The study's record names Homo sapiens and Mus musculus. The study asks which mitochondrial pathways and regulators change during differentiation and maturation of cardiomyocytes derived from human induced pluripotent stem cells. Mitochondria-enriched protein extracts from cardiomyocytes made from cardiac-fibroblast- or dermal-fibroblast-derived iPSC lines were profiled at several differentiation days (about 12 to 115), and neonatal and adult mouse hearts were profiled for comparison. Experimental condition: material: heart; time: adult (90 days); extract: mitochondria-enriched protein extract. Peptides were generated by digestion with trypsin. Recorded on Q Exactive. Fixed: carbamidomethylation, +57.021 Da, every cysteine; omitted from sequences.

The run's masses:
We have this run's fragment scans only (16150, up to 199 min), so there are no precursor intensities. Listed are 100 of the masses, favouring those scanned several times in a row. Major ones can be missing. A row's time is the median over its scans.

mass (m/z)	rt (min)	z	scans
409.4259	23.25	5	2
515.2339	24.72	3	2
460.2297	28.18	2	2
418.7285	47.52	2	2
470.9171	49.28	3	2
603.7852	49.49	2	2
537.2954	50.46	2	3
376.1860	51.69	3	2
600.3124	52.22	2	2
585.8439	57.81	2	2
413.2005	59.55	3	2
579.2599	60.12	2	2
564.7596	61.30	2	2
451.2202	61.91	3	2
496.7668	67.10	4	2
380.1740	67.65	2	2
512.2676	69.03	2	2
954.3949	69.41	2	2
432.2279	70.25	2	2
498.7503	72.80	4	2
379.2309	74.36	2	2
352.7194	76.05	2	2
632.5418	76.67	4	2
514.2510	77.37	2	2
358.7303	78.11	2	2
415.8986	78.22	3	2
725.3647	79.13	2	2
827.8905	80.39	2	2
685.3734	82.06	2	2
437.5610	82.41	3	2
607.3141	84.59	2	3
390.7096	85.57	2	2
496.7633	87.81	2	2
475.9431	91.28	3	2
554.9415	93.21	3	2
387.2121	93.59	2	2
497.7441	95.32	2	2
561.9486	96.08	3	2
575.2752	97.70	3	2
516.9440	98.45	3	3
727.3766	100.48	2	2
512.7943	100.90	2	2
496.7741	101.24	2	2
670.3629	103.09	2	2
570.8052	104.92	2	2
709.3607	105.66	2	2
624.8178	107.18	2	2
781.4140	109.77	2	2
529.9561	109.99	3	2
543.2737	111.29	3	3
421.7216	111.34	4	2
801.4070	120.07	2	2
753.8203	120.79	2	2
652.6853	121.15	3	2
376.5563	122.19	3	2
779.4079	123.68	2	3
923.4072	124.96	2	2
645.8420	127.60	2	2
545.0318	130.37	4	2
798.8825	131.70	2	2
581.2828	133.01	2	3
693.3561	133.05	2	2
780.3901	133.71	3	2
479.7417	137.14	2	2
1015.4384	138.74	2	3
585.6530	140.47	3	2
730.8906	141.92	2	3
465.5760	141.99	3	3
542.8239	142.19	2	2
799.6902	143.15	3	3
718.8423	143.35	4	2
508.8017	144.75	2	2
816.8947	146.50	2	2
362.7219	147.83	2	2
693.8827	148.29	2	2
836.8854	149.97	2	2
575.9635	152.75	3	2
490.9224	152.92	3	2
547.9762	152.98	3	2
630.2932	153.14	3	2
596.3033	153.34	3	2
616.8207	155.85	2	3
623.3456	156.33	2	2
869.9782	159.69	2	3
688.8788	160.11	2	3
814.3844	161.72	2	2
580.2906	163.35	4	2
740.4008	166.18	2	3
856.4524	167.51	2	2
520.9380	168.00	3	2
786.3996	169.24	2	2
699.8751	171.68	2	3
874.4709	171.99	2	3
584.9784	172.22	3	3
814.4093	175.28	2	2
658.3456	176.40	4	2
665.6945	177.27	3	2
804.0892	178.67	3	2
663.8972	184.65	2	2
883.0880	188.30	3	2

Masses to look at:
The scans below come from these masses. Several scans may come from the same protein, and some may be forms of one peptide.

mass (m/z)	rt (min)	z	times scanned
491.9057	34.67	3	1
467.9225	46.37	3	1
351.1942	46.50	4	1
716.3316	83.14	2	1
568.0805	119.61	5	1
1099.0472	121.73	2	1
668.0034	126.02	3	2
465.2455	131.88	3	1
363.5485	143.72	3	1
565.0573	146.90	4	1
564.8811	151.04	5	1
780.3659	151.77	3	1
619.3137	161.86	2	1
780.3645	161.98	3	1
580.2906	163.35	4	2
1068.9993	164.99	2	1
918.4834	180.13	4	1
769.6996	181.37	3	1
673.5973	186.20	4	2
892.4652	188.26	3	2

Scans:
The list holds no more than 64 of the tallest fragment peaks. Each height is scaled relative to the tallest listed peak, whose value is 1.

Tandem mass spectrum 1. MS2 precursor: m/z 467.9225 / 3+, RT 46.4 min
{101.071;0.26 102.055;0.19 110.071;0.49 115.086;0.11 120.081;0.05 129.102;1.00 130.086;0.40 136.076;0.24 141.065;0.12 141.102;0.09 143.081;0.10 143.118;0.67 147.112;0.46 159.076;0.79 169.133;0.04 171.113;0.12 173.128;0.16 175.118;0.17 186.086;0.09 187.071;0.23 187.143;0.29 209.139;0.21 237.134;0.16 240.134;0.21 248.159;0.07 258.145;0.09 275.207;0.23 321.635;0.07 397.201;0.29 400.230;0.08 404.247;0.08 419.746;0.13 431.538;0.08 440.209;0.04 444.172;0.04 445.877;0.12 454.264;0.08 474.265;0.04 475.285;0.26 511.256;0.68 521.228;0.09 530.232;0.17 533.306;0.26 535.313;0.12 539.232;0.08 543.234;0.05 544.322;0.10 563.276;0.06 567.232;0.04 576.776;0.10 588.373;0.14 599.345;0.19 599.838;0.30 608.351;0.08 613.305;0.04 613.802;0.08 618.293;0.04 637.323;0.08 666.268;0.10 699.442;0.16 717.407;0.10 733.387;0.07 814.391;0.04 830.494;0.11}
Fragment matches: 147.112 = y1+ +K, 275.207 = y2+ +K, 404.247 = y3+ +E, 475.285 = y4+ +A, 588.373 = y5+ +L, 717.407 = y6+ +E, 830.494 = y7+ +L, 544.322 = y9++ +EK, 608.351 = y10++ +Q, 187.071 = b2+ +DA, 444.172 = b4+ +QE, 814.391 = b7+ +KLE, 129.102 = y1-H2O+, 130.086 = y1-NH3+, 535.313 = y9-H2O++, 599.345 = y10-H2O++, 599.838 = y10-NH3++, 159.076 = a2+, 101.071 = imm Q, 102.055 = imm E
Peptide candidates: {"DAQEKLELAEKK": "almost certain, 99%"}
Source protein: Tropomyosin alpha-1 chain (Tpm1, P58771) (or a close relative)

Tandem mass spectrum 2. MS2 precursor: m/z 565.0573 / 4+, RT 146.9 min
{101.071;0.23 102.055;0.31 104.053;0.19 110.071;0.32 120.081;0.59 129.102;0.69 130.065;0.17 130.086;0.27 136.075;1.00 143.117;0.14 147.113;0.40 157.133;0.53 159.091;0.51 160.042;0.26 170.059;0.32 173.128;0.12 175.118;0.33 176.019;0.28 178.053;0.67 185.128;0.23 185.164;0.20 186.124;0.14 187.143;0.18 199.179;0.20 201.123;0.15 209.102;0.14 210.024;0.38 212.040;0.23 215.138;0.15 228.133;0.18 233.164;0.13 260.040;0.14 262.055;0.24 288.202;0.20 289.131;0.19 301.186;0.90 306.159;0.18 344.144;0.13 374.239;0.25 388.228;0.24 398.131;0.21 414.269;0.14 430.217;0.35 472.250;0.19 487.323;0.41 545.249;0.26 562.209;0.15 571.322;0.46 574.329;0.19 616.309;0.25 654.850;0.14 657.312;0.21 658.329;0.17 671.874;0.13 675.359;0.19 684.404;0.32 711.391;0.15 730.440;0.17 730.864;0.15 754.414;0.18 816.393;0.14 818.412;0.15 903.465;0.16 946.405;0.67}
Fragment matches: 175.118 = y1+ +R, 388.228 = y3+ +VN, 574.329 = y5+ +SV, 818.412 = y7+ +PM[Oxidation], 730.864 = y13++, 472.250 = b4+, 571.322 = b5+ +V, 684.404 = b6+ +I, 754.414 = y7-CH4SO+, 654.850 = b12-H2O++, 711.391 = b13-H2O++, 102.055 = imm E, 104.053 = imm M, 110.071 = imm H, 120.081 = imm F
Peptide candidates: {"RSEVVILFSAHSLPM[Oxidation]SVVNR": "highly likely, 90%"}
Source protein: Ferrochelatase, mitochondrial (Fech, P22315)

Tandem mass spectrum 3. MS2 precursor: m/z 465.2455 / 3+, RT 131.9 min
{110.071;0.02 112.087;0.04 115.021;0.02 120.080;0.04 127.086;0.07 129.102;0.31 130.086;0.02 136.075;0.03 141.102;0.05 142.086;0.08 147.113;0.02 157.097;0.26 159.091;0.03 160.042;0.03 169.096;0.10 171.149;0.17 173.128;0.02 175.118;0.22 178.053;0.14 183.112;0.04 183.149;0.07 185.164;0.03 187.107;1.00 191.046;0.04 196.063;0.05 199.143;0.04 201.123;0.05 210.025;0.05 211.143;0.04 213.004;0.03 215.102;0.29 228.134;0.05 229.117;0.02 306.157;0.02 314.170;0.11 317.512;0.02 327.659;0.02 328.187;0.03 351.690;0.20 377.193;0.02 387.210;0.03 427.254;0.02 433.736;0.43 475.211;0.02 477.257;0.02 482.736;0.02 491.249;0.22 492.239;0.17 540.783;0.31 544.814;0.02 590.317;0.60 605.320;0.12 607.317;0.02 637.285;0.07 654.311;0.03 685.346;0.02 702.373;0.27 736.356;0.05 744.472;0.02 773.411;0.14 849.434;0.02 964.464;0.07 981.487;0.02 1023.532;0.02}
Fragment matches: 175.118 = y1+ +R, 654.311 = y4+ +CYR, 327.659 = y4++, 377.193 = y5++ +V, 433.736 = y6++ +L, 981.487 = y7+ +D, 491.249 = y7++, 540.783 = y8++ +V, 590.317 = y9++ +V, 215.102 = b2+ +DV, 314.170 = b3+ +V, 477.257 = y3-NH3+, 637.285 = y4-NH3+, 736.356 = y5-NH3+, 849.434 = y6-NH3+, 964.464 = y7-NH3+, 482.736 = y7-NH3++, 187.107 = a2+, 171.149 = VV-CO internal, 199.143 = VV internal, 201.123 = DL-CO internal, 229.117 = DL internal, 328.187 = VDL internal, 427.254 = VVDL internal, 112.087 = imm R-NH3, 136.075 = imm Y
Peptide candidates: {"DVVVDLVCYRR": "almost certain, 99%"}
Source protein: 2-oxoglutarate dehydrogenase complex component E1 (Ogdh, Q60597) (or a close relative)

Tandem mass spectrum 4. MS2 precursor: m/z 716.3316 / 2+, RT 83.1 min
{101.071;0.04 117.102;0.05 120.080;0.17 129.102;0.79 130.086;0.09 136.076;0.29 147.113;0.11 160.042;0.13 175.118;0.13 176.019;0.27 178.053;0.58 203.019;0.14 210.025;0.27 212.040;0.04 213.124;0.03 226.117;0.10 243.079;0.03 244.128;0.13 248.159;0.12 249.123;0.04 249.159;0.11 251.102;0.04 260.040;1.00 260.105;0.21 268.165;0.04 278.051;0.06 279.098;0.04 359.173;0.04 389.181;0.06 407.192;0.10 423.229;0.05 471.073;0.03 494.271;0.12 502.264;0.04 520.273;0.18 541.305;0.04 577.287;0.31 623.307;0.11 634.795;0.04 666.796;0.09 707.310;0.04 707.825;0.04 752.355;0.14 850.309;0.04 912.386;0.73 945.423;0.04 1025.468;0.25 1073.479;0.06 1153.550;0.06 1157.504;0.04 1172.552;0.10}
Fragment matches: 175.118 = y1+ +R, 423.229 = y3+ +FT, 494.271 = y4+ +A, 623.307 = y5+ +E, 752.355 = y6+ +E, 912.386 = y7+ +C, 1025.468 = y8+ +I, 1153.550 = y9+ +K, 577.287 = y9++, 634.795 = y10++ +D, 279.098 = b2+ +YD, 407.192 = b3+ +K, 520.273 = b4+ +I, 389.181 = b3-H2O+, 502.264 = b4-H2O+, 251.102 = a2+, 707.825 = precursor-NH3++, 120.080 = imm F, 136.076 = imm Y
Peptide candidates: {"YDKICEEAFTR": "almost certain, 99%"}
Source protein: 2-oxoglutarate dehydrogenase complex component E1 (Ogdh, Q60597)

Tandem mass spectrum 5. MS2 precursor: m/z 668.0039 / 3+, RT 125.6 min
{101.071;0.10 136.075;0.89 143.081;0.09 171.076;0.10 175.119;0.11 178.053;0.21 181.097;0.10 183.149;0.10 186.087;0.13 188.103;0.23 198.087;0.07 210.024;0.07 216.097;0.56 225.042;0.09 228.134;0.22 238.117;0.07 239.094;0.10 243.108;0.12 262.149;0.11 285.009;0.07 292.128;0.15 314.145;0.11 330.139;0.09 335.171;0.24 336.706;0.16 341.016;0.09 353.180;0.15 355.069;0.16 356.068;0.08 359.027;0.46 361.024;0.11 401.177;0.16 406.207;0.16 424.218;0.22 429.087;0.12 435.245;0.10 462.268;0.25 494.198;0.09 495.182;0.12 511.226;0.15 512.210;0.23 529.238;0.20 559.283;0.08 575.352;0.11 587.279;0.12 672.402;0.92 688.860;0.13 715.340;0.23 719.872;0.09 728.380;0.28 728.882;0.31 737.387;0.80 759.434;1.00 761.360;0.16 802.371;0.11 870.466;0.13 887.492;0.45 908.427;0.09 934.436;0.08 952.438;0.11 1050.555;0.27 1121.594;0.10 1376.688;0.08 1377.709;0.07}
Fragment matches: 175.119 = y1+ +R, 262.149 = y2+ +S, 462.268 = y4+ +SL, 575.352 = y5+ +L, 672.402 = y6+ +P, 336.706 = y6++, 759.434 = y7+ +S, 887.492 = y8+ +Q, 1050.555 = y9+ +Y, 1121.594 = y10+ +A, 688.860 = y13++ +PGT, 737.387 = y14++ +P, 216.097 = b2+ +NT, 330.139 = b3+ +N, 401.177 = b4+ +A, 529.238 = b6+ +GA, 952.438 = b11+, 870.466 = y8-NH3+, 435.245 = y8-H2O++, 728.380 = y14-H2O++, 198.087 = b2-H2O+, 511.226 = b6-H2O+, 512.210 = b6-NH3+, 934.436 = b11-H2O+, 188.103 = a2+, 186.087 = NA internal, 243.108 = NAG internal, 292.128 = YQ internal, 314.145 = NAGA internal, 353.180 = PPGT internal, 424.218 = PPGTA internal, 587.279 = PPGTAY internal, 101.071 = imm Q, 136.075 = imm Y, 728.882 = y14-H2O++ 13C
Peptide candidates: {"NTNAGAPPGTAYQSPLSLSR": "almost certain, 99%"}
Source protein: 2-oxoglutarate dehydrogenase complex component E1 (Ogdh, Q60597)

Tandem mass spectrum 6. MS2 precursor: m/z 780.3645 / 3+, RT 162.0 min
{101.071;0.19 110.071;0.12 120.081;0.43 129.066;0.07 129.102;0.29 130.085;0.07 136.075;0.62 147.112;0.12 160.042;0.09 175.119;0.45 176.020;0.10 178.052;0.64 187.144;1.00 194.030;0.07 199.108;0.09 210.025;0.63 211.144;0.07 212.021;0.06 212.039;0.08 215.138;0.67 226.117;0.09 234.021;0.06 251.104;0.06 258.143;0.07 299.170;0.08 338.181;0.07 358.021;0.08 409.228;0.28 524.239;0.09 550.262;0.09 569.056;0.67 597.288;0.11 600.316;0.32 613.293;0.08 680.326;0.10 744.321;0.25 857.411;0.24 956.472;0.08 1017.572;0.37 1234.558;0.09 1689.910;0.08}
Fragment matches: 175.119 = y1+ +R, 409.228 = y3+ +PH, 597.288 = y5+ +GM, 744.321 = y6+ +M[Oxidation], 857.411 = y7+ +I, 956.472 = y8+ +V, 1234.558 = y10+ +DY, 215.138 = b2+ +TI, 680.326 = y6-CH4SO+, 187.144 = a2+, 110.071 = imm H, 136.075 = imm Y
Peptide candidates: {"TIIDM[Oxidation]SSANGVDYVIM[Oxidation]GMPHR": "more likely than not, 75%", "TIIDM[Oxidation]SSANGVDYVIMGM[Oxidation]PHR": "less likely, 10%"}
Source protein: 2-oxoglutarate dehydrogenase complex component E1 (Ogdh, Q60597)

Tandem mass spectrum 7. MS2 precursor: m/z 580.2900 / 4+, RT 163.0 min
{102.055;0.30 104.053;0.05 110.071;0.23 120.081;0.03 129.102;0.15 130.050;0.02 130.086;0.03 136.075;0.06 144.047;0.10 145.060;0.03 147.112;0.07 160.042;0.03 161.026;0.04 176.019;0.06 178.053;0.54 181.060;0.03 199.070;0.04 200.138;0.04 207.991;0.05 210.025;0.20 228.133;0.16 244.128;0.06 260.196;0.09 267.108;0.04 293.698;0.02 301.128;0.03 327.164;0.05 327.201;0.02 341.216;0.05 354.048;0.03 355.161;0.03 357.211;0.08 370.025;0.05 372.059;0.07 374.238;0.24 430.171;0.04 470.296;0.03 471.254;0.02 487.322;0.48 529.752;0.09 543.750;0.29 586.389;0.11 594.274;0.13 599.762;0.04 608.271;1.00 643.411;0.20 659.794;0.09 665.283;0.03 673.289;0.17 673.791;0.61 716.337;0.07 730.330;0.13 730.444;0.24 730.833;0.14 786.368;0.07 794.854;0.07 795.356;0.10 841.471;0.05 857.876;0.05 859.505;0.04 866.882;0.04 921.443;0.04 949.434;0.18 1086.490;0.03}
Fragment matches: 147.112 = y1+ +K, 260.196 = y2+ +L, 374.238 = y3+ +N, 487.322 = y4+ +I, 586.389 = y5+ +V, 293.698 = y5++, 643.411 = y6+ +G, 730.444 = y7+ +S, 673.289 = b6+, 786.368 = b7+ +L, 949.434 = b8+ +Y, 1086.490 = b9+ +H, 543.750 = b9++, 608.271 = b10++ +E, 673.791 = b11++ +M, 730.330 = b12++ +I, 794.854 = b13++ +E, 866.882 = b15++ +SG, 129.102 = y1-H2O+, 130.086 = y1-NH3+, 357.211 = y3-NH3+, 470.296 = y4-NH3+, 841.471 = y8-H2O+, 599.762 = b10-NH3++, 665.283 = b11-NH3++, 857.876 = b15-H2O++, 921.443 = a8+, 145.060 = SG internal, 200.138 = IN-CO internal, 228.133 = IN internal, 244.128 = SGV internal, 267.108 = HE internal, 301.128 = YH internal, 327.201 = VIN internal, 341.216 = INL internal, 430.171 = YHE internal, 102.055 = imm E, 104.053 = imm M, 110.071 = imm H, 136.075 = imm Y, 730.833 = b12++ 13C, 795.356 = b13++ 13C
Peptide candidates: {"TREGNDLYHEMIESGVINLK": "almost certain, 99%"}
Source protein: ATP synthase F(1) complex catalytic subunit beta, mitochondrial (Atp5f1b, P56480)

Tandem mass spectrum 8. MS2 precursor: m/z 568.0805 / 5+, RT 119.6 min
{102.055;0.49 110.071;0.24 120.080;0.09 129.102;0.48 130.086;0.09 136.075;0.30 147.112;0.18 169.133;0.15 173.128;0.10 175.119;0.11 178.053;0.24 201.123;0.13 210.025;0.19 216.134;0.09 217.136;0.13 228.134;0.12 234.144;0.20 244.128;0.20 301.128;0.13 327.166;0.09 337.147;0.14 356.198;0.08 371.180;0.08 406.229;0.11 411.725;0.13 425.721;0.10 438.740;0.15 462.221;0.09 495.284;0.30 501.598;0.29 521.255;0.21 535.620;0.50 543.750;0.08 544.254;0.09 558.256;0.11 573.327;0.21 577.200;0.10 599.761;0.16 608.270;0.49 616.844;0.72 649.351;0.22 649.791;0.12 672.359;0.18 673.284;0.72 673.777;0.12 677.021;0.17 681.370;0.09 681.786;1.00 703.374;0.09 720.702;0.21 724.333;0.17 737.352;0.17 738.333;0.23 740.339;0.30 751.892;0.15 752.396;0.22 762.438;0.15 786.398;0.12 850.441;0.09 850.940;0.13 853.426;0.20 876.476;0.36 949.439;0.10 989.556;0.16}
Relative to scan 7, the neutral mass is about 518.24 Da heavier. The peaks in common include that scan's b6+, b8+, b9++, b10++ and y1+.
Fragment matches: 147.112 = y1+ +K, 234.144 = y2+ +S, 406.229 = y4+ +AT, 521.255 = y5+ +D, 649.351 = y6+ +K, 762.438 = y7+ +L, 876.476 = y8+ +N, 438.740 = y8++, 989.556 = y9+ +I, 495.284 = y9++, 573.327 = y11++ +GV, 616.844 = y12++ +S, 681.370 = y13++ +E, 558.256 = b5+, 673.284 = b6+ +D, 337.147 = b6++, 949.439 = b8+ +LY, 543.750 = b9++ +H, 608.270 = b10++ +E, 681.786 = b11++ +M[Oxidation], 738.333 = b12++ +I, 129.102 = y1-H2O+, 130.086 = y1-NH3+, 216.134 = y2-H2O+, 672.359 = y13-H2O++, 599.761 = b10-NH3++, 228.134 = IN internal, 244.128 = KD internal, 301.128 = YH internal, 102.055 = imm E, 110.071 = imm H, 136.075 = imm Y, 544.254 = b9++ 13C
Peptide candidates: {"TREGNDLYHEM[Oxidation]IESGVINLKDATSK": "almost certain, 99%"}
Source protein: ATP synthase F(1) complex catalytic subunit beta, mitochondrial (Atp5f1b, P56480)

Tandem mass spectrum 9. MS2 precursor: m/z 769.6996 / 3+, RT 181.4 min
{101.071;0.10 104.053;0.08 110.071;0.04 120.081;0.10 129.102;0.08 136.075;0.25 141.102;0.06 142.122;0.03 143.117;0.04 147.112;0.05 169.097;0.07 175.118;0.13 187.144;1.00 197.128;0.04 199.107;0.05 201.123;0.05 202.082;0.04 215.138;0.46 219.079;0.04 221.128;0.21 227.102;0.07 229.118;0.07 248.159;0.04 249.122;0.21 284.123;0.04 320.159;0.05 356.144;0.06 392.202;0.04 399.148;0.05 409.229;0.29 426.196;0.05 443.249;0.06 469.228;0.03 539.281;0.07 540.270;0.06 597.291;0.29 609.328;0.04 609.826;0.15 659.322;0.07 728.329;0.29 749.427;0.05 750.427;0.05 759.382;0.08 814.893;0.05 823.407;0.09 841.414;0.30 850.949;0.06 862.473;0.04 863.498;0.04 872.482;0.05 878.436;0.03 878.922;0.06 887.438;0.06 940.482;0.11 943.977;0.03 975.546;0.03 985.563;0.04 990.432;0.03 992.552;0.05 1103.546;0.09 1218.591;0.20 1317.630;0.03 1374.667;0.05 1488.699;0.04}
Fragment matches: 175.118 = y1+ +R, 409.229 = y3+ +PH, 540.270 = y4+ +M, 597.291 = y5+ +G, 728.329 = y6+ +M, 841.414 = y7+ +I, 940.482 = y8+ +V, 1103.546 = y9+ +Y, 1317.630 = y11+ +VD, 659.322 = y11++, 1374.667 = y12+ +G, 1488.699 = y13+ +N, 990.432 = y18++, 215.138 = b2+ +TI, 443.249 = b4+ +ID, 392.202 = y3-NH3+, 197.128 = b2-H2O+, 187.144 = a2+, 201.123 = ID-CO internal, 219.079 = MS internal, 229.118 = ID internal, 104.053 = imm M, 110.071 = imm H, 136.075 = imm Y
Peptide candidates: {"TIIDMSSANGVDYVIMGMPHR": "almost certain, 99%"}
Source protein: 2-oxoglutarate dehydrogenase complex component E1 (Ogdh, Q60597)

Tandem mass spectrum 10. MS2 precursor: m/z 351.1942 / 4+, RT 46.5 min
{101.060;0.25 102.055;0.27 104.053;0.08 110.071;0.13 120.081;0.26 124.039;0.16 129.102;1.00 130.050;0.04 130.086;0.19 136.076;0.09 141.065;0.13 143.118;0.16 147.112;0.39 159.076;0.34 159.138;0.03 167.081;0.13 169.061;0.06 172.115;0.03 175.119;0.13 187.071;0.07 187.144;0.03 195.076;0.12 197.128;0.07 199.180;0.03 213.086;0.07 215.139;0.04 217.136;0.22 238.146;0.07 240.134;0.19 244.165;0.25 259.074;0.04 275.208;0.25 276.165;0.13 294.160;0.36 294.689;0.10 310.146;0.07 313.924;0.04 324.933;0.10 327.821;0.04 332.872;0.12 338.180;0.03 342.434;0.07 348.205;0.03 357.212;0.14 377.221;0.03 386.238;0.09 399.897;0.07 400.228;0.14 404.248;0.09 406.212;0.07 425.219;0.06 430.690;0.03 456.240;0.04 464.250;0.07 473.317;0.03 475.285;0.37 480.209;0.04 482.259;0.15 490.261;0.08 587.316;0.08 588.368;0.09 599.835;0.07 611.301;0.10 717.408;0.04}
Same neutral mass as scan 1, in a different charge state and at about the same time. The peaks in common include scan 1's b2+, y1+, y2+, y3+, y4+, y5+ and y6+.
Fragment matches: 147.112 = y1+ +K, 275.208 = y2+ +K, 404.248 = y3+ +E, 475.285 = y4+ +A, 238.146 = y4++, 588.368 = y5+ +L, 294.689 = y5++, 717.408 = y6+ +E, 187.071 = b2+ +DA, 129.102 = y1-H2O+, 130.086 = y1-NH3+, 386.238 = y3-H2O+, 599.835 = y10-NH3++, 169.061 = b2-H2O+, 159.076 = a2+, 102.055 = imm E
Peptide candidates: {"DAQEKLELAEKK": "almost certain, 99%"}
Source protein: Tropomyosin alpha-1 chain (Tpm1, P58771) (or a close relative)

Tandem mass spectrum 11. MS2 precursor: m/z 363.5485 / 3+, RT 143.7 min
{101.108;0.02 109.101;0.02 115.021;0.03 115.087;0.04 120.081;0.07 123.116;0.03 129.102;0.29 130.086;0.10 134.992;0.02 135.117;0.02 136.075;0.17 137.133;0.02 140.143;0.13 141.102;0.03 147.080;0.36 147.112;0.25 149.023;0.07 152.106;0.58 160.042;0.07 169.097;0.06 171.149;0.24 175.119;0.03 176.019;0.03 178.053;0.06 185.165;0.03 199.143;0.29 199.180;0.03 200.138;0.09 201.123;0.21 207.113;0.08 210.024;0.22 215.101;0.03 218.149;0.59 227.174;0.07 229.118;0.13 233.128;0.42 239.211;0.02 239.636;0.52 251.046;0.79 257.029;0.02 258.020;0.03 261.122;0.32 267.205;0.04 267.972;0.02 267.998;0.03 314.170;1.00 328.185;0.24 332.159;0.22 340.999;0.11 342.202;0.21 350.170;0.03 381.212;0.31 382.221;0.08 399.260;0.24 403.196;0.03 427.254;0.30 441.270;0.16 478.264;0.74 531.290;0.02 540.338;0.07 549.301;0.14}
Fragment matches: 147.112 = y1+ +K, 218.149 = y2+ +A, 381.212 = y3+ +Y, 478.264 = y4+ +P, 239.636 = y4++, 549.301 = y5+ +A, 199.143 = b2+ +VV, 314.170 = b3+ +D, 427.254 = b4+ +L, 540.338 = b5+ +L, 129.102 = y1-H2O+, 130.086 = y1-NH3+, 200.138 = y2-H2O+, 201.123 = y2-NH3+, 171.149 = a2+, 399.260 = a4+, 141.102 = AP-CO internal, 169.097 = AP internal, 199.180 = LL-CO internal, 215.101 = VD internal, 227.174 = LL internal, 229.118 = DL internal, 233.128 = PY-CO internal, 261.122 = PY internal, 328.185 = VDL internal, 332.159 = APY internal, 342.202 = DLL internal, 403.196 = APYA internal, 441.270 = VDLL internal, 101.108 = imm K, 136.075 = imm Y
Peptide candidates: {"VVDLLAPYAK": "almost certain, 99%"}
Source protein: ATP synthase F(1) complex catalytic subunit beta, mitochondrial (Atp5f1b, P56480)

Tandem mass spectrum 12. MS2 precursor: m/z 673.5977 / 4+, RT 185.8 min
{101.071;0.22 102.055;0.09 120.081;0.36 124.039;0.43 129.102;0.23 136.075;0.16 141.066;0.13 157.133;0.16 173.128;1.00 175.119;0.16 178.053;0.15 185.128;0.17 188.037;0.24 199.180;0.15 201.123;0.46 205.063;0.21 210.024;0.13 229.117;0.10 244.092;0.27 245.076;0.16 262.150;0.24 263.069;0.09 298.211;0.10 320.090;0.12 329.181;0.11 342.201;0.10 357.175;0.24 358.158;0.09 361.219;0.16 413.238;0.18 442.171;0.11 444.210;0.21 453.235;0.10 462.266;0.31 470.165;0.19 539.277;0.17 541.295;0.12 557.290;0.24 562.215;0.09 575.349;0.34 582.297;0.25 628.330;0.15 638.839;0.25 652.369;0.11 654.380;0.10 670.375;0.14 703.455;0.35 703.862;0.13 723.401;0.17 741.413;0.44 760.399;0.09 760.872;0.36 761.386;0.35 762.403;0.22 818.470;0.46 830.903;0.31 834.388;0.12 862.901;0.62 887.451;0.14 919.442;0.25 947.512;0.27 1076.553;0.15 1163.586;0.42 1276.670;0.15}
Fragment matches: 175.119 = y1+ +R, 262.150 = y2+ +S, 361.219 = y3+ +V, 462.266 = y4+ +T, 575.349 = y5+ +L, 818.470 = y7+ +DK, 947.512 = y8+ +E, 1076.553 = y9+ +E, 1163.586 = y10+ +S, 582.297 = y10++, 1276.670 = y11+ +L, 638.839 = y11++, 760.872 = y13++ +DE, 834.388 = y14++ +M[Oxidation], 862.901 = y15++ +G, 919.442 = y16++ +L, 201.123 = b2+ +SL, 329.181 = b3+ +Q, 444.210 = b4+ +D, 557.290 = b5+ +I, 670.375 = b6+ +I, 741.413 = b7+ +A, 830.903 = y15-CH4SO++, 539.277 = b5-H2O+, 652.369 = b6-H2O+, 723.401 = b7-H2O+, 173.128 = a2+, 157.133 = IA-CO internal, 185.128 = IA internal, 205.063 = GM[Oxidation] internal, 229.117 = DI internal, 244.092 = QD internal, 245.076 = DE internal, 263.069 = M[Oxidation]D internal, 298.211 = IIA internal, 320.090 = GM[Oxidation]D internal, 342.201 = DII internal, 357.175 = LQD internal, 358.158 = DEL internal, 413.238 = DIIA internal, 101.071 = imm Q, 102.055 = imm E
Peptide candidates: {"SLQDIIAILGM[Oxidation]DELSEEDKLTVSR": "almost certain, 99%"}
Source protein: ATP synthase F(1) complex catalytic subunit beta, mitochondrial (Atp5f1b, P56480)

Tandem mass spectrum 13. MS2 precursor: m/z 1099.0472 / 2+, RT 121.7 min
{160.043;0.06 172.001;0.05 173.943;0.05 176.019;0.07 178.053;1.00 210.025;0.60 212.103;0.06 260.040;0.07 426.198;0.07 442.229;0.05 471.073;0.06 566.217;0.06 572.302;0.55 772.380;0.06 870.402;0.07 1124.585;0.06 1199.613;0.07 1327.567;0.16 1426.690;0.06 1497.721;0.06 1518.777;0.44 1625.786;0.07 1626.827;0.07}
Fragment matches: 572.302 = y5+, 1199.613 = y11+, 870.402 = b9+, 1426.690 = b14+, 1497.721 = b15+ +A, 1625.786 = b16+ +Q, 442.229 = b5-H2O+, 426.198 = EAQP internal
Peptide candidates: {"SSLATMAHAQSLVEAQPNVDK": "highly likely, 90%"}
Source protein: 2-oxoglutarate dehydrogenase complex component E1 (Ogdh, Q60597)

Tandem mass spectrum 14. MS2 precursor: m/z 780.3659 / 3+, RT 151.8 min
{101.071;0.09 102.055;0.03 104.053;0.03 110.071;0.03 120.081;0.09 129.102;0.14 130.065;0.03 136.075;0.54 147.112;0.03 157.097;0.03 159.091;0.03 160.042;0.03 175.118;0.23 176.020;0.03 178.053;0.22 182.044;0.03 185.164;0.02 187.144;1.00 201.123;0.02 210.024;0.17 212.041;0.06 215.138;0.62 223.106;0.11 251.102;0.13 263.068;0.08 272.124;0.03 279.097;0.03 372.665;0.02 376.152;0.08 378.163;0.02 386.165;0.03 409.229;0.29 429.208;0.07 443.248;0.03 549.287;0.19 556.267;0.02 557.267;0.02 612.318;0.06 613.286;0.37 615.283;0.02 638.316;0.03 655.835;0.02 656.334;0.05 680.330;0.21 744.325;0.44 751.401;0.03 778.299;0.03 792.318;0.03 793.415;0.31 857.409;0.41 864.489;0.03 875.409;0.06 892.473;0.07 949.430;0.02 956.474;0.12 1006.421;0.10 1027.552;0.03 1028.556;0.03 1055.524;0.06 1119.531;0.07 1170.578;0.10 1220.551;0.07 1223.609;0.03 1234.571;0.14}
Relative to scan 9, this peptide measures about 32.00 Da heavier. The peaks in common include that scan's b2+, b4+, y1+ and y3+. Shifted by that mass, divided by the ion's charge: that scan's y18++ to 1006.421.
Fragment matches: 175.118 = y1+ +R, 409.229 = y3+ +PH, 556.267 = y4+ +M[Oxidation], 613.286 = y5+ +G, 744.325 = y6+ +M, 372.665 = y6++, 857.409 = y7+ +I, 429.208 = y7++, 956.474 = y8+ +V, 1119.531 = y9+ +Y, 1234.571 = y10+ +D, 875.409 = y16++, 1006.421 = y18++ +DM[Oxidation], 215.138 = b2+ +TI, 443.248 = b4+ +ID, 949.430 = b9+, 1220.551 = b12+ +GVD, 549.287 = y5-CH4SO+, 680.330 = y6-CH4SO+, 793.415 = y7-CH4SO+, 892.473 = y8-CH4SO+, 187.144 = a2+, 129.102 = GV-CO internal, 157.097 = GV internal, 251.102 = DY-CO internal, 263.068 = DM[Oxidation] internal, 272.124 = GVD internal, 279.097 = DY internal, 376.152 = IDM[Oxidation] internal, 378.163 = VDY internal, 386.165 = NGVD internal, 104.053 = imm M, 110.071 = imm H, 136.075 = imm Y
Peptide candidates: {"TIIDM[Oxidation]SSANGVDYVIMGM[Oxidation]PHR": "almost certain, 99%"}
Source protein: 2-oxoglutarate dehydrogenase complex component E1 (Ogdh, Q60597)

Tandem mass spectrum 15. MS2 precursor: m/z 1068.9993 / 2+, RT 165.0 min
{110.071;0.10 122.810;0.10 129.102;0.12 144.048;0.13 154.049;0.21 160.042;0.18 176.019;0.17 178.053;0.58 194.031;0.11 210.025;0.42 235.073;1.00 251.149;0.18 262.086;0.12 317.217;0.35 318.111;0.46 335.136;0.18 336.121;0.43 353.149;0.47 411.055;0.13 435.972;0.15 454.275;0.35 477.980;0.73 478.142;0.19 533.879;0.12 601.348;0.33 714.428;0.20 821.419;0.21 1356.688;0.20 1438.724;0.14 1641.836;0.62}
Fragment matches: 317.217 = y3+ +IGK, 454.275 = y4+ +H, 601.348 = y5+ +F, 714.428 = y6+ +L, 1641.836 = y15+, 821.419 = y15++, 235.073 = b2+ +SM[Oxidation], 336.121 = b3+ +T, 129.102 = y1-H2O+, 318.111 = b3-H2O+, 478.142 = b4-H2O+, 251.149 = HI internal, 262.086 = TC internal, 110.071 = imm H
Peptide candidates: {"SM[Oxidation]TCPSTGLEEDVLFHIGK": "highly likely, 90%"}
Source protein: 2-oxoglutarate dehydrogenase complex component E1 (Ogdh, Q60597)

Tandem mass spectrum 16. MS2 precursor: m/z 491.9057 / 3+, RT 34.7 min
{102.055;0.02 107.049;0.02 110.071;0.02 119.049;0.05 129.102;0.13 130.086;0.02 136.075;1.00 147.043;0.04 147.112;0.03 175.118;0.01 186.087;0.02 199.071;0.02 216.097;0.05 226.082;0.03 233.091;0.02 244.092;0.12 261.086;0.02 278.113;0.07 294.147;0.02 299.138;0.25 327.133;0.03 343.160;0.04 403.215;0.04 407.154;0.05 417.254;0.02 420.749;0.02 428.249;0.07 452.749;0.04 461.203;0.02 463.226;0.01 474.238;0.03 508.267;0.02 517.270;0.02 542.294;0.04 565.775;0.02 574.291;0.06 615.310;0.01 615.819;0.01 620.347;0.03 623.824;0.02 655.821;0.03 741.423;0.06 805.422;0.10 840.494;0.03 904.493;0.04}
Fragment matches: 147.112 = y1+ +K, 294.147 = y2+ +M[Oxidation], 620.347 = y5+ +KPT, 805.422 = y7+ +GQ, 403.215 = y7++, 904.493 = y8+ +V, 452.749 = y8++, 517.270 = y9++ +E, 574.291 = y10++ +N, 655.821 = y11++ +Y, 327.133 = b2+ +YY, 129.102 = y1-H2O+, 130.086 = y1-NH3+, 428.249 = y4-CH4SO+, 474.238 = y4-H2O+, 741.423 = y7-CH4SO+, 840.494 = y8-CH4SO+, 420.749 = y8-CH4SO++, 508.267 = y9-H2O++, 542.294 = y10-CH4SO++, 565.775 = y10-NH3++, 623.824 = y11-CH4SO++, 299.138 = a2+, 186.087 = GQ internal, 216.097 = NE-CO internal, 226.082 = NE-H2O internal, 244.092 = NE internal, 278.113 = YN internal, 343.160 = NEV internal, 407.154 = YNE internal, 102.055 = imm E, 136.075 = imm Y
Peptide candidates: {"YYNEVGQKPTM[Oxidation]K": "almost certain, 99%"}
Source protein: Ferrochelatase, mitochondrial (Fech, P22315)

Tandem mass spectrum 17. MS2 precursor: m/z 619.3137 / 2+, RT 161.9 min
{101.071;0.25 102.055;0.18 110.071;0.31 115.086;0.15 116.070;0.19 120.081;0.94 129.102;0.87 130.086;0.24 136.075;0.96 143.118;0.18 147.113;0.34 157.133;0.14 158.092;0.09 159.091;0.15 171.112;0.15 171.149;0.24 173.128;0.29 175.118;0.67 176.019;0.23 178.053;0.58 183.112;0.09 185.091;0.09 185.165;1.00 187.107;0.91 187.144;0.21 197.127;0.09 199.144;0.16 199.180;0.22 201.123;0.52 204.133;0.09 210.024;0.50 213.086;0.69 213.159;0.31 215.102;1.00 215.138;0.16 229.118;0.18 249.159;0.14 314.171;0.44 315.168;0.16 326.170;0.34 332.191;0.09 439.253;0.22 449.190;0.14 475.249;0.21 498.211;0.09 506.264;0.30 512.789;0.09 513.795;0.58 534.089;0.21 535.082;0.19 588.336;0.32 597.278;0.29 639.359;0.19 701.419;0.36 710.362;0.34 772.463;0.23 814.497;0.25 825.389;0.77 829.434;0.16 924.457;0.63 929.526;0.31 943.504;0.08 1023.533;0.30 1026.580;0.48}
Against scan 3, this peptide measures about 156.10 Da lighter. Shared peaks include that scan's b2+, b3+ and y1+. Moved by the same mass: scan 3's y4+ to 498.211 (y3+ here), y7+ to 825.389 (y6+ here).
Fragment matches: 175.118 = y1+ +R, 498.211 = y3+ +CY, 597.278 = y4+ +V, 710.362 = y5+ +L, 825.389 = y6+ +D, 924.457 = y7+ +V, 1023.533 = y8+ +V, 215.102 = b2+ +DV, 314.171 = b3+ +V, 158.092 = y1-NH3+, 187.107 = a2+, 136.075 = imm Y
Peptide candidates: {"DVVVDLVCYR": "almost certain, 99%"}
Source protein: 2-oxoglutarate dehydrogenase complex component E1 (Ogdh, Q60597) (or a close relative)

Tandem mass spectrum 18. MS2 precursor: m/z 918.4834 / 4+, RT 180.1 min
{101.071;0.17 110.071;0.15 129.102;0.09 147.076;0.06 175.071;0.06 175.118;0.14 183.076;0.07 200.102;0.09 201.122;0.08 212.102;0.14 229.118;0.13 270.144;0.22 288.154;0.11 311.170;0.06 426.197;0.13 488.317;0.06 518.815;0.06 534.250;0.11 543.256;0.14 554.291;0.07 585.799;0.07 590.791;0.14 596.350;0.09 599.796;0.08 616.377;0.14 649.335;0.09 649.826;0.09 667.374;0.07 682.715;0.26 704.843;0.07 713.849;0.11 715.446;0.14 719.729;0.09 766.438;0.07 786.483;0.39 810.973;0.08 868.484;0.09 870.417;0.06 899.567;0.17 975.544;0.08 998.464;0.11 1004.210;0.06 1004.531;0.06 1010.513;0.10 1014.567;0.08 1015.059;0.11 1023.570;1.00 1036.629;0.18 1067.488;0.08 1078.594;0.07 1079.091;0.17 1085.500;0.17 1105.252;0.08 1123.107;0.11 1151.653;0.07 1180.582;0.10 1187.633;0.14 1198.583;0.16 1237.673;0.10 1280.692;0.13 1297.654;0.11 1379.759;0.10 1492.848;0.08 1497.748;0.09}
Fragment matches: 175.118 = y1+ +R, 488.317 = y4+ +SLI, 616.377 = y5+ +Q, 715.446 = y6+ +V, 786.483 = y7+ +A, 899.567 = y8+ +L, 1036.629 = y9+ +H, 518.815 = y9++, 1151.653 = y10+ +D, 1280.692 = y11+ +E, 1379.759 = y12+ +V, 1492.848 = y13+ +L, 810.973 = y14++ +K, 868.484 = y15++ +D, 1023.570 = y18++ +PNV, 682.715 = y18+++, 1123.107 = y20++ +AQ, 1187.633 = y21++ +E, 175.071 = b2+ +SS, 288.154 = b3+ +L, 870.417 = b9+, 998.464 = b10+ +Q, 1085.500 = b11+ +S, 543.256 = b11++, 1198.583 = b12+ +L, 599.796 = b12++, 1297.654 = b13+ +V, 649.335 = b13++, 713.849 = b14++ +E, 1497.748 = b15+ +A, 1014.567 = y18-H2O++, 1015.059 = y18-NH3++, 1078.594 = y19-H2O++, 1079.091 = y19-NH3++, 270.144 = b3-H2O+, 1067.488 = b11-H2O+, 534.250 = b11-H2O++, 1180.582 = b12-H2O+, 590.791 = b12-H2O++, 704.843 = b14-H2O++, 147.076 = a2+, 200.102 = AQ internal, 201.122 = SL internal, 212.102 = PN internal, 229.118 = VE internal, 311.170 = PNV internal, 426.197 = EAQP internal, 554.291 = PNVDK internal, 667.374 = PNVDKL internal, 101.071 = imm Q, 110.071 = imm H
Peptide candidates: {"SSLATMAHAQSLVEAQPNVDKLVEDHLAVQSLIR": "almost certain, 99%"}
Source protein: 2-oxoglutarate dehydrogenase complex component E1 (Ogdh, Q60597)

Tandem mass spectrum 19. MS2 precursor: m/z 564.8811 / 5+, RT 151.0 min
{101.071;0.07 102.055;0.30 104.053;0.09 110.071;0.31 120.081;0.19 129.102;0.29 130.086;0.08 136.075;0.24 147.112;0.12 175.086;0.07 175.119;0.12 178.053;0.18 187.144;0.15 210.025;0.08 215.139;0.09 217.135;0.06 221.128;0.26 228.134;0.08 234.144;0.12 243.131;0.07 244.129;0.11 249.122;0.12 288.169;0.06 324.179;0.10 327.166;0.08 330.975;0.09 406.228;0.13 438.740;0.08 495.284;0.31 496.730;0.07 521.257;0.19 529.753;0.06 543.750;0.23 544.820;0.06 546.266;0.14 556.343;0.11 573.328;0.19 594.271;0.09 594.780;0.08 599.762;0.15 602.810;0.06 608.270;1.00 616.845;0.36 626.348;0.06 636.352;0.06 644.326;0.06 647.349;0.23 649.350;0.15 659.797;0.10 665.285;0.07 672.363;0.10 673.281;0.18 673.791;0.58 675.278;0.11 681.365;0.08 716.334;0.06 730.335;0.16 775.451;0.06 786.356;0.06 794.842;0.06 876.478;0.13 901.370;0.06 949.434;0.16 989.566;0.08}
Relative to scan 8, this peptide measures about 16.00 Da lighter. Recurring here: scan 8's y6+, y8+, y8++, y9+, y9++, y11++, y12++ and y13++. Moved by the same mass, divided by the ion's charge: that scan's b11++ to 673.791, b12++ to 730.335.
Fragment matches: 147.112 = y1+ +K, 234.144 = y2+ +S, 406.228 = y4+ +AT, 521.257 = y5+ +D, 649.350 = y6+ +K, 876.478 = y8+ +NL, 438.740 = y8++, 989.566 = y9+ +I, 495.284 = y9++, 544.820 = y10++ +V, 573.328 = y11++ +G, 616.845 = y12++ +S, 681.365 = y13++ +E, 949.434 = b8+, 543.750 = b9++ +H, 608.270 = b10++ +E, 673.791 = b11++ +M, 730.335 = b12++ +I, 129.102 = y1-H2O+, 130.086 = y1-NH3+, 672.363 = y13-H2O++, 599.762 = b10-NH3++, 215.139 = IE-CO internal, 228.134 = IN internal, 243.131 = IE internal, 244.129 = KD internal, 102.055 = imm E, 104.053 = imm M, 110.071 = imm H, 136.075 = imm Y
Peptide candidates: {"TREGNDLYHEMIESGVINLKDATSK": "almost certain, 99%"}
Source protein: ATP synthase F(1) complex catalytic subunit beta, mitochondrial (Atp5f1b, P56480)

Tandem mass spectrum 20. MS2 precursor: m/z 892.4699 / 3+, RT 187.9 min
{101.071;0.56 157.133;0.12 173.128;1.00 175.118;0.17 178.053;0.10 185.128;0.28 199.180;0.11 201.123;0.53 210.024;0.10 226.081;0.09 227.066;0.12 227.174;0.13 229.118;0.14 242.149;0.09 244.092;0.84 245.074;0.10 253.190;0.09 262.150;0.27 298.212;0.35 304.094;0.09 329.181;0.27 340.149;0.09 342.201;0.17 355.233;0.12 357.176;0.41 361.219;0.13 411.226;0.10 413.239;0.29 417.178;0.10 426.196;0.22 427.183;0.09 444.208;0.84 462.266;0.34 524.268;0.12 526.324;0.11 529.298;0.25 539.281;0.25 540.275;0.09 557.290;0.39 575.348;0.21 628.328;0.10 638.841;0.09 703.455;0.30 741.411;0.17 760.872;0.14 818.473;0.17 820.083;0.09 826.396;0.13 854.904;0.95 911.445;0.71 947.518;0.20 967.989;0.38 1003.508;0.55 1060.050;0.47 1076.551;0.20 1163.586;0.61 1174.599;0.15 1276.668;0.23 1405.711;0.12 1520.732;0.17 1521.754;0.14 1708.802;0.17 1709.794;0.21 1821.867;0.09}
Compared with scan 12, this peptide measures about 15.97 Da lighter. Shared peaks include that scan's y5+, y7+, y8+, y9+, y10+, y11+, y11++ and y13++. Moved by the same mass, divided by the ion's charge: scan 12's y14++ to 826.396, y15++ to 854.904, y16++ to 911.445.
Fragment matches: 175.118 = y1+ +R, 262.150 = y2+ +S, 361.219 = y3+ +V, 462.266 = y4+ +T, 575.348 = y5+ +L, 818.473 = y7+ +DK, 947.518 = y8+ +E, 1076.551 = y9+ +E, 1163.586 = y10+ +S, 1276.668 = y11+ +L, 638.841 = y11++, 1405.711 = y12+ +E, 1520.732 = y13+ +D, 760.872 = y13++, 826.396 = y14++ +M, 1708.802 = y15+ +G, 854.904 = y15++, 1821.867 = y16+ +L, 911.445 = y16++, 967.989 = y17++ +I, 1003.508 = y18++ +A, 1060.050 = y19++ +I, 201.123 = b2+ +SL, 329.181 = b3+ +Q, 444.208 = b4+ +D, 557.290 = b5+ +I, 741.411 = b7+ +IA, 426.196 = b4-H2O+, 427.183 = b4-NH3+, 539.281 = b5-H2O+, 173.128 = a2+, 529.298 = a5+, 157.133 = IA-CO internal, 185.128 = IA internal, 199.180 = II-CO internal, 227.066 = DE-H2O internal, 227.174 = II internal, 229.118 = DI internal, 242.149 = LQ internal, 244.092 = QD internal, 245.074 = DE internal, 298.212 = IIA internal, 304.094 = GMD internal, 342.201 = DII internal, 355.233 = AILG internal, 357.176 = LQD internal, 413.239 = DIIA internal, 417.178 = LGMD internal, 101.071 = imm Q, 1709.794 = y15+ 13C
Peptide candidates: {"SLQDIIAILGMDELSEEDKLTVSR": "highly likely, 90%"}
Source protein: ATP synthase F(1) complex catalytic subunit beta, mitochondrial (Atp5f1b, P56480)

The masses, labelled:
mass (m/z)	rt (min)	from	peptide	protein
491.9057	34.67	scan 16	YYNEVGQKPTM[Oxidation]K	Fech
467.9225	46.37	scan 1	DAQEKLELAEKK	Tpm1 (or a close relative)
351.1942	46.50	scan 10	DAQEKLELAEKK	Tpm1 (or a close relative)
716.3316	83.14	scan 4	YDKICEEAFTR	Ogdh
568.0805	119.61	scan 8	TREGNDLYHEM[Oxidation]IESGVINLKDATSK	Atp5f1b
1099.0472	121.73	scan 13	SSLATMAHAQSLVEAQPNVDK	Ogdh
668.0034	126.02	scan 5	NTNAGAPPGTAYQSPLSLSR	Ogdh
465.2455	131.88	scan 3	DVVVDLVCYRR	Ogdh (or a close relative)
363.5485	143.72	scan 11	VVDLLAPYAK	Atp5f1b
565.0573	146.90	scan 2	RSEVVILFSAHSLPM[Oxidation]SVVNR	Fech
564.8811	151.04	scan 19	TREGNDLYHEMIESGVINLKDATSK	Atp5f1b
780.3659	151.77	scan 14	TIIDM[Oxidation]SSANGVDYVIMGM[Oxidation]PHR	Ogdh
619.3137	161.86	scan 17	DVVVDLVCYR	Ogdh (or a close relative)
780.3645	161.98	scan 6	TIIDM[Oxidation]SSANGVDYVIM[Oxidation]GMPHR (site uncertain)	Ogdh
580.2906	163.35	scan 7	TREGNDLYHEMIESGVINLK	Atp5f1b
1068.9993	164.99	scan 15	SM[Oxidation]TCPSTGLEEDVLFHIGK	Ogdh
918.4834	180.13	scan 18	SSLATMAHAQSLVEAQPNVDKLVEDHLAVQSLIR	Ogdh
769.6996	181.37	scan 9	TIIDMSSANGVDYVIMGMPHR	Ogdh
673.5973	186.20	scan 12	SLQDIIAILGM[Oxidation]DELSEEDKLTVSR	Atp5f1b
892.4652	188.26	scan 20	SLQDIIAILGMDELSEEDKLTVSR	Atp5f1b

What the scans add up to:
- Scans 2 and 16: 2 peptides of Ferrochelatase, mitochondrial (Fech, P22315). These scans cover residues 208-219 and 252-271 of its 422 residues.
- Scans 3, 4, 5, 6, 9, 13, 14, 15, 17 and 18: 8 peptides of 2-oxoglutarate dehydrogenase complex component E1 (Ogdh, Q60597). These scans cover residues 82-135, 292-312, 500-510, 562-572 and 601-619 of its 1023 residues. 2 of the peptides could also come from a close relative.
- Scans 7, 8, 11, 12, 19 and 20: 4 peptides of ATP synthase F(1) complex catalytic subunit beta, mitochondrial (Atp5f1b, P56480). These scans cover residues 189-198, 240-264 and 433-456 of its 529 residues.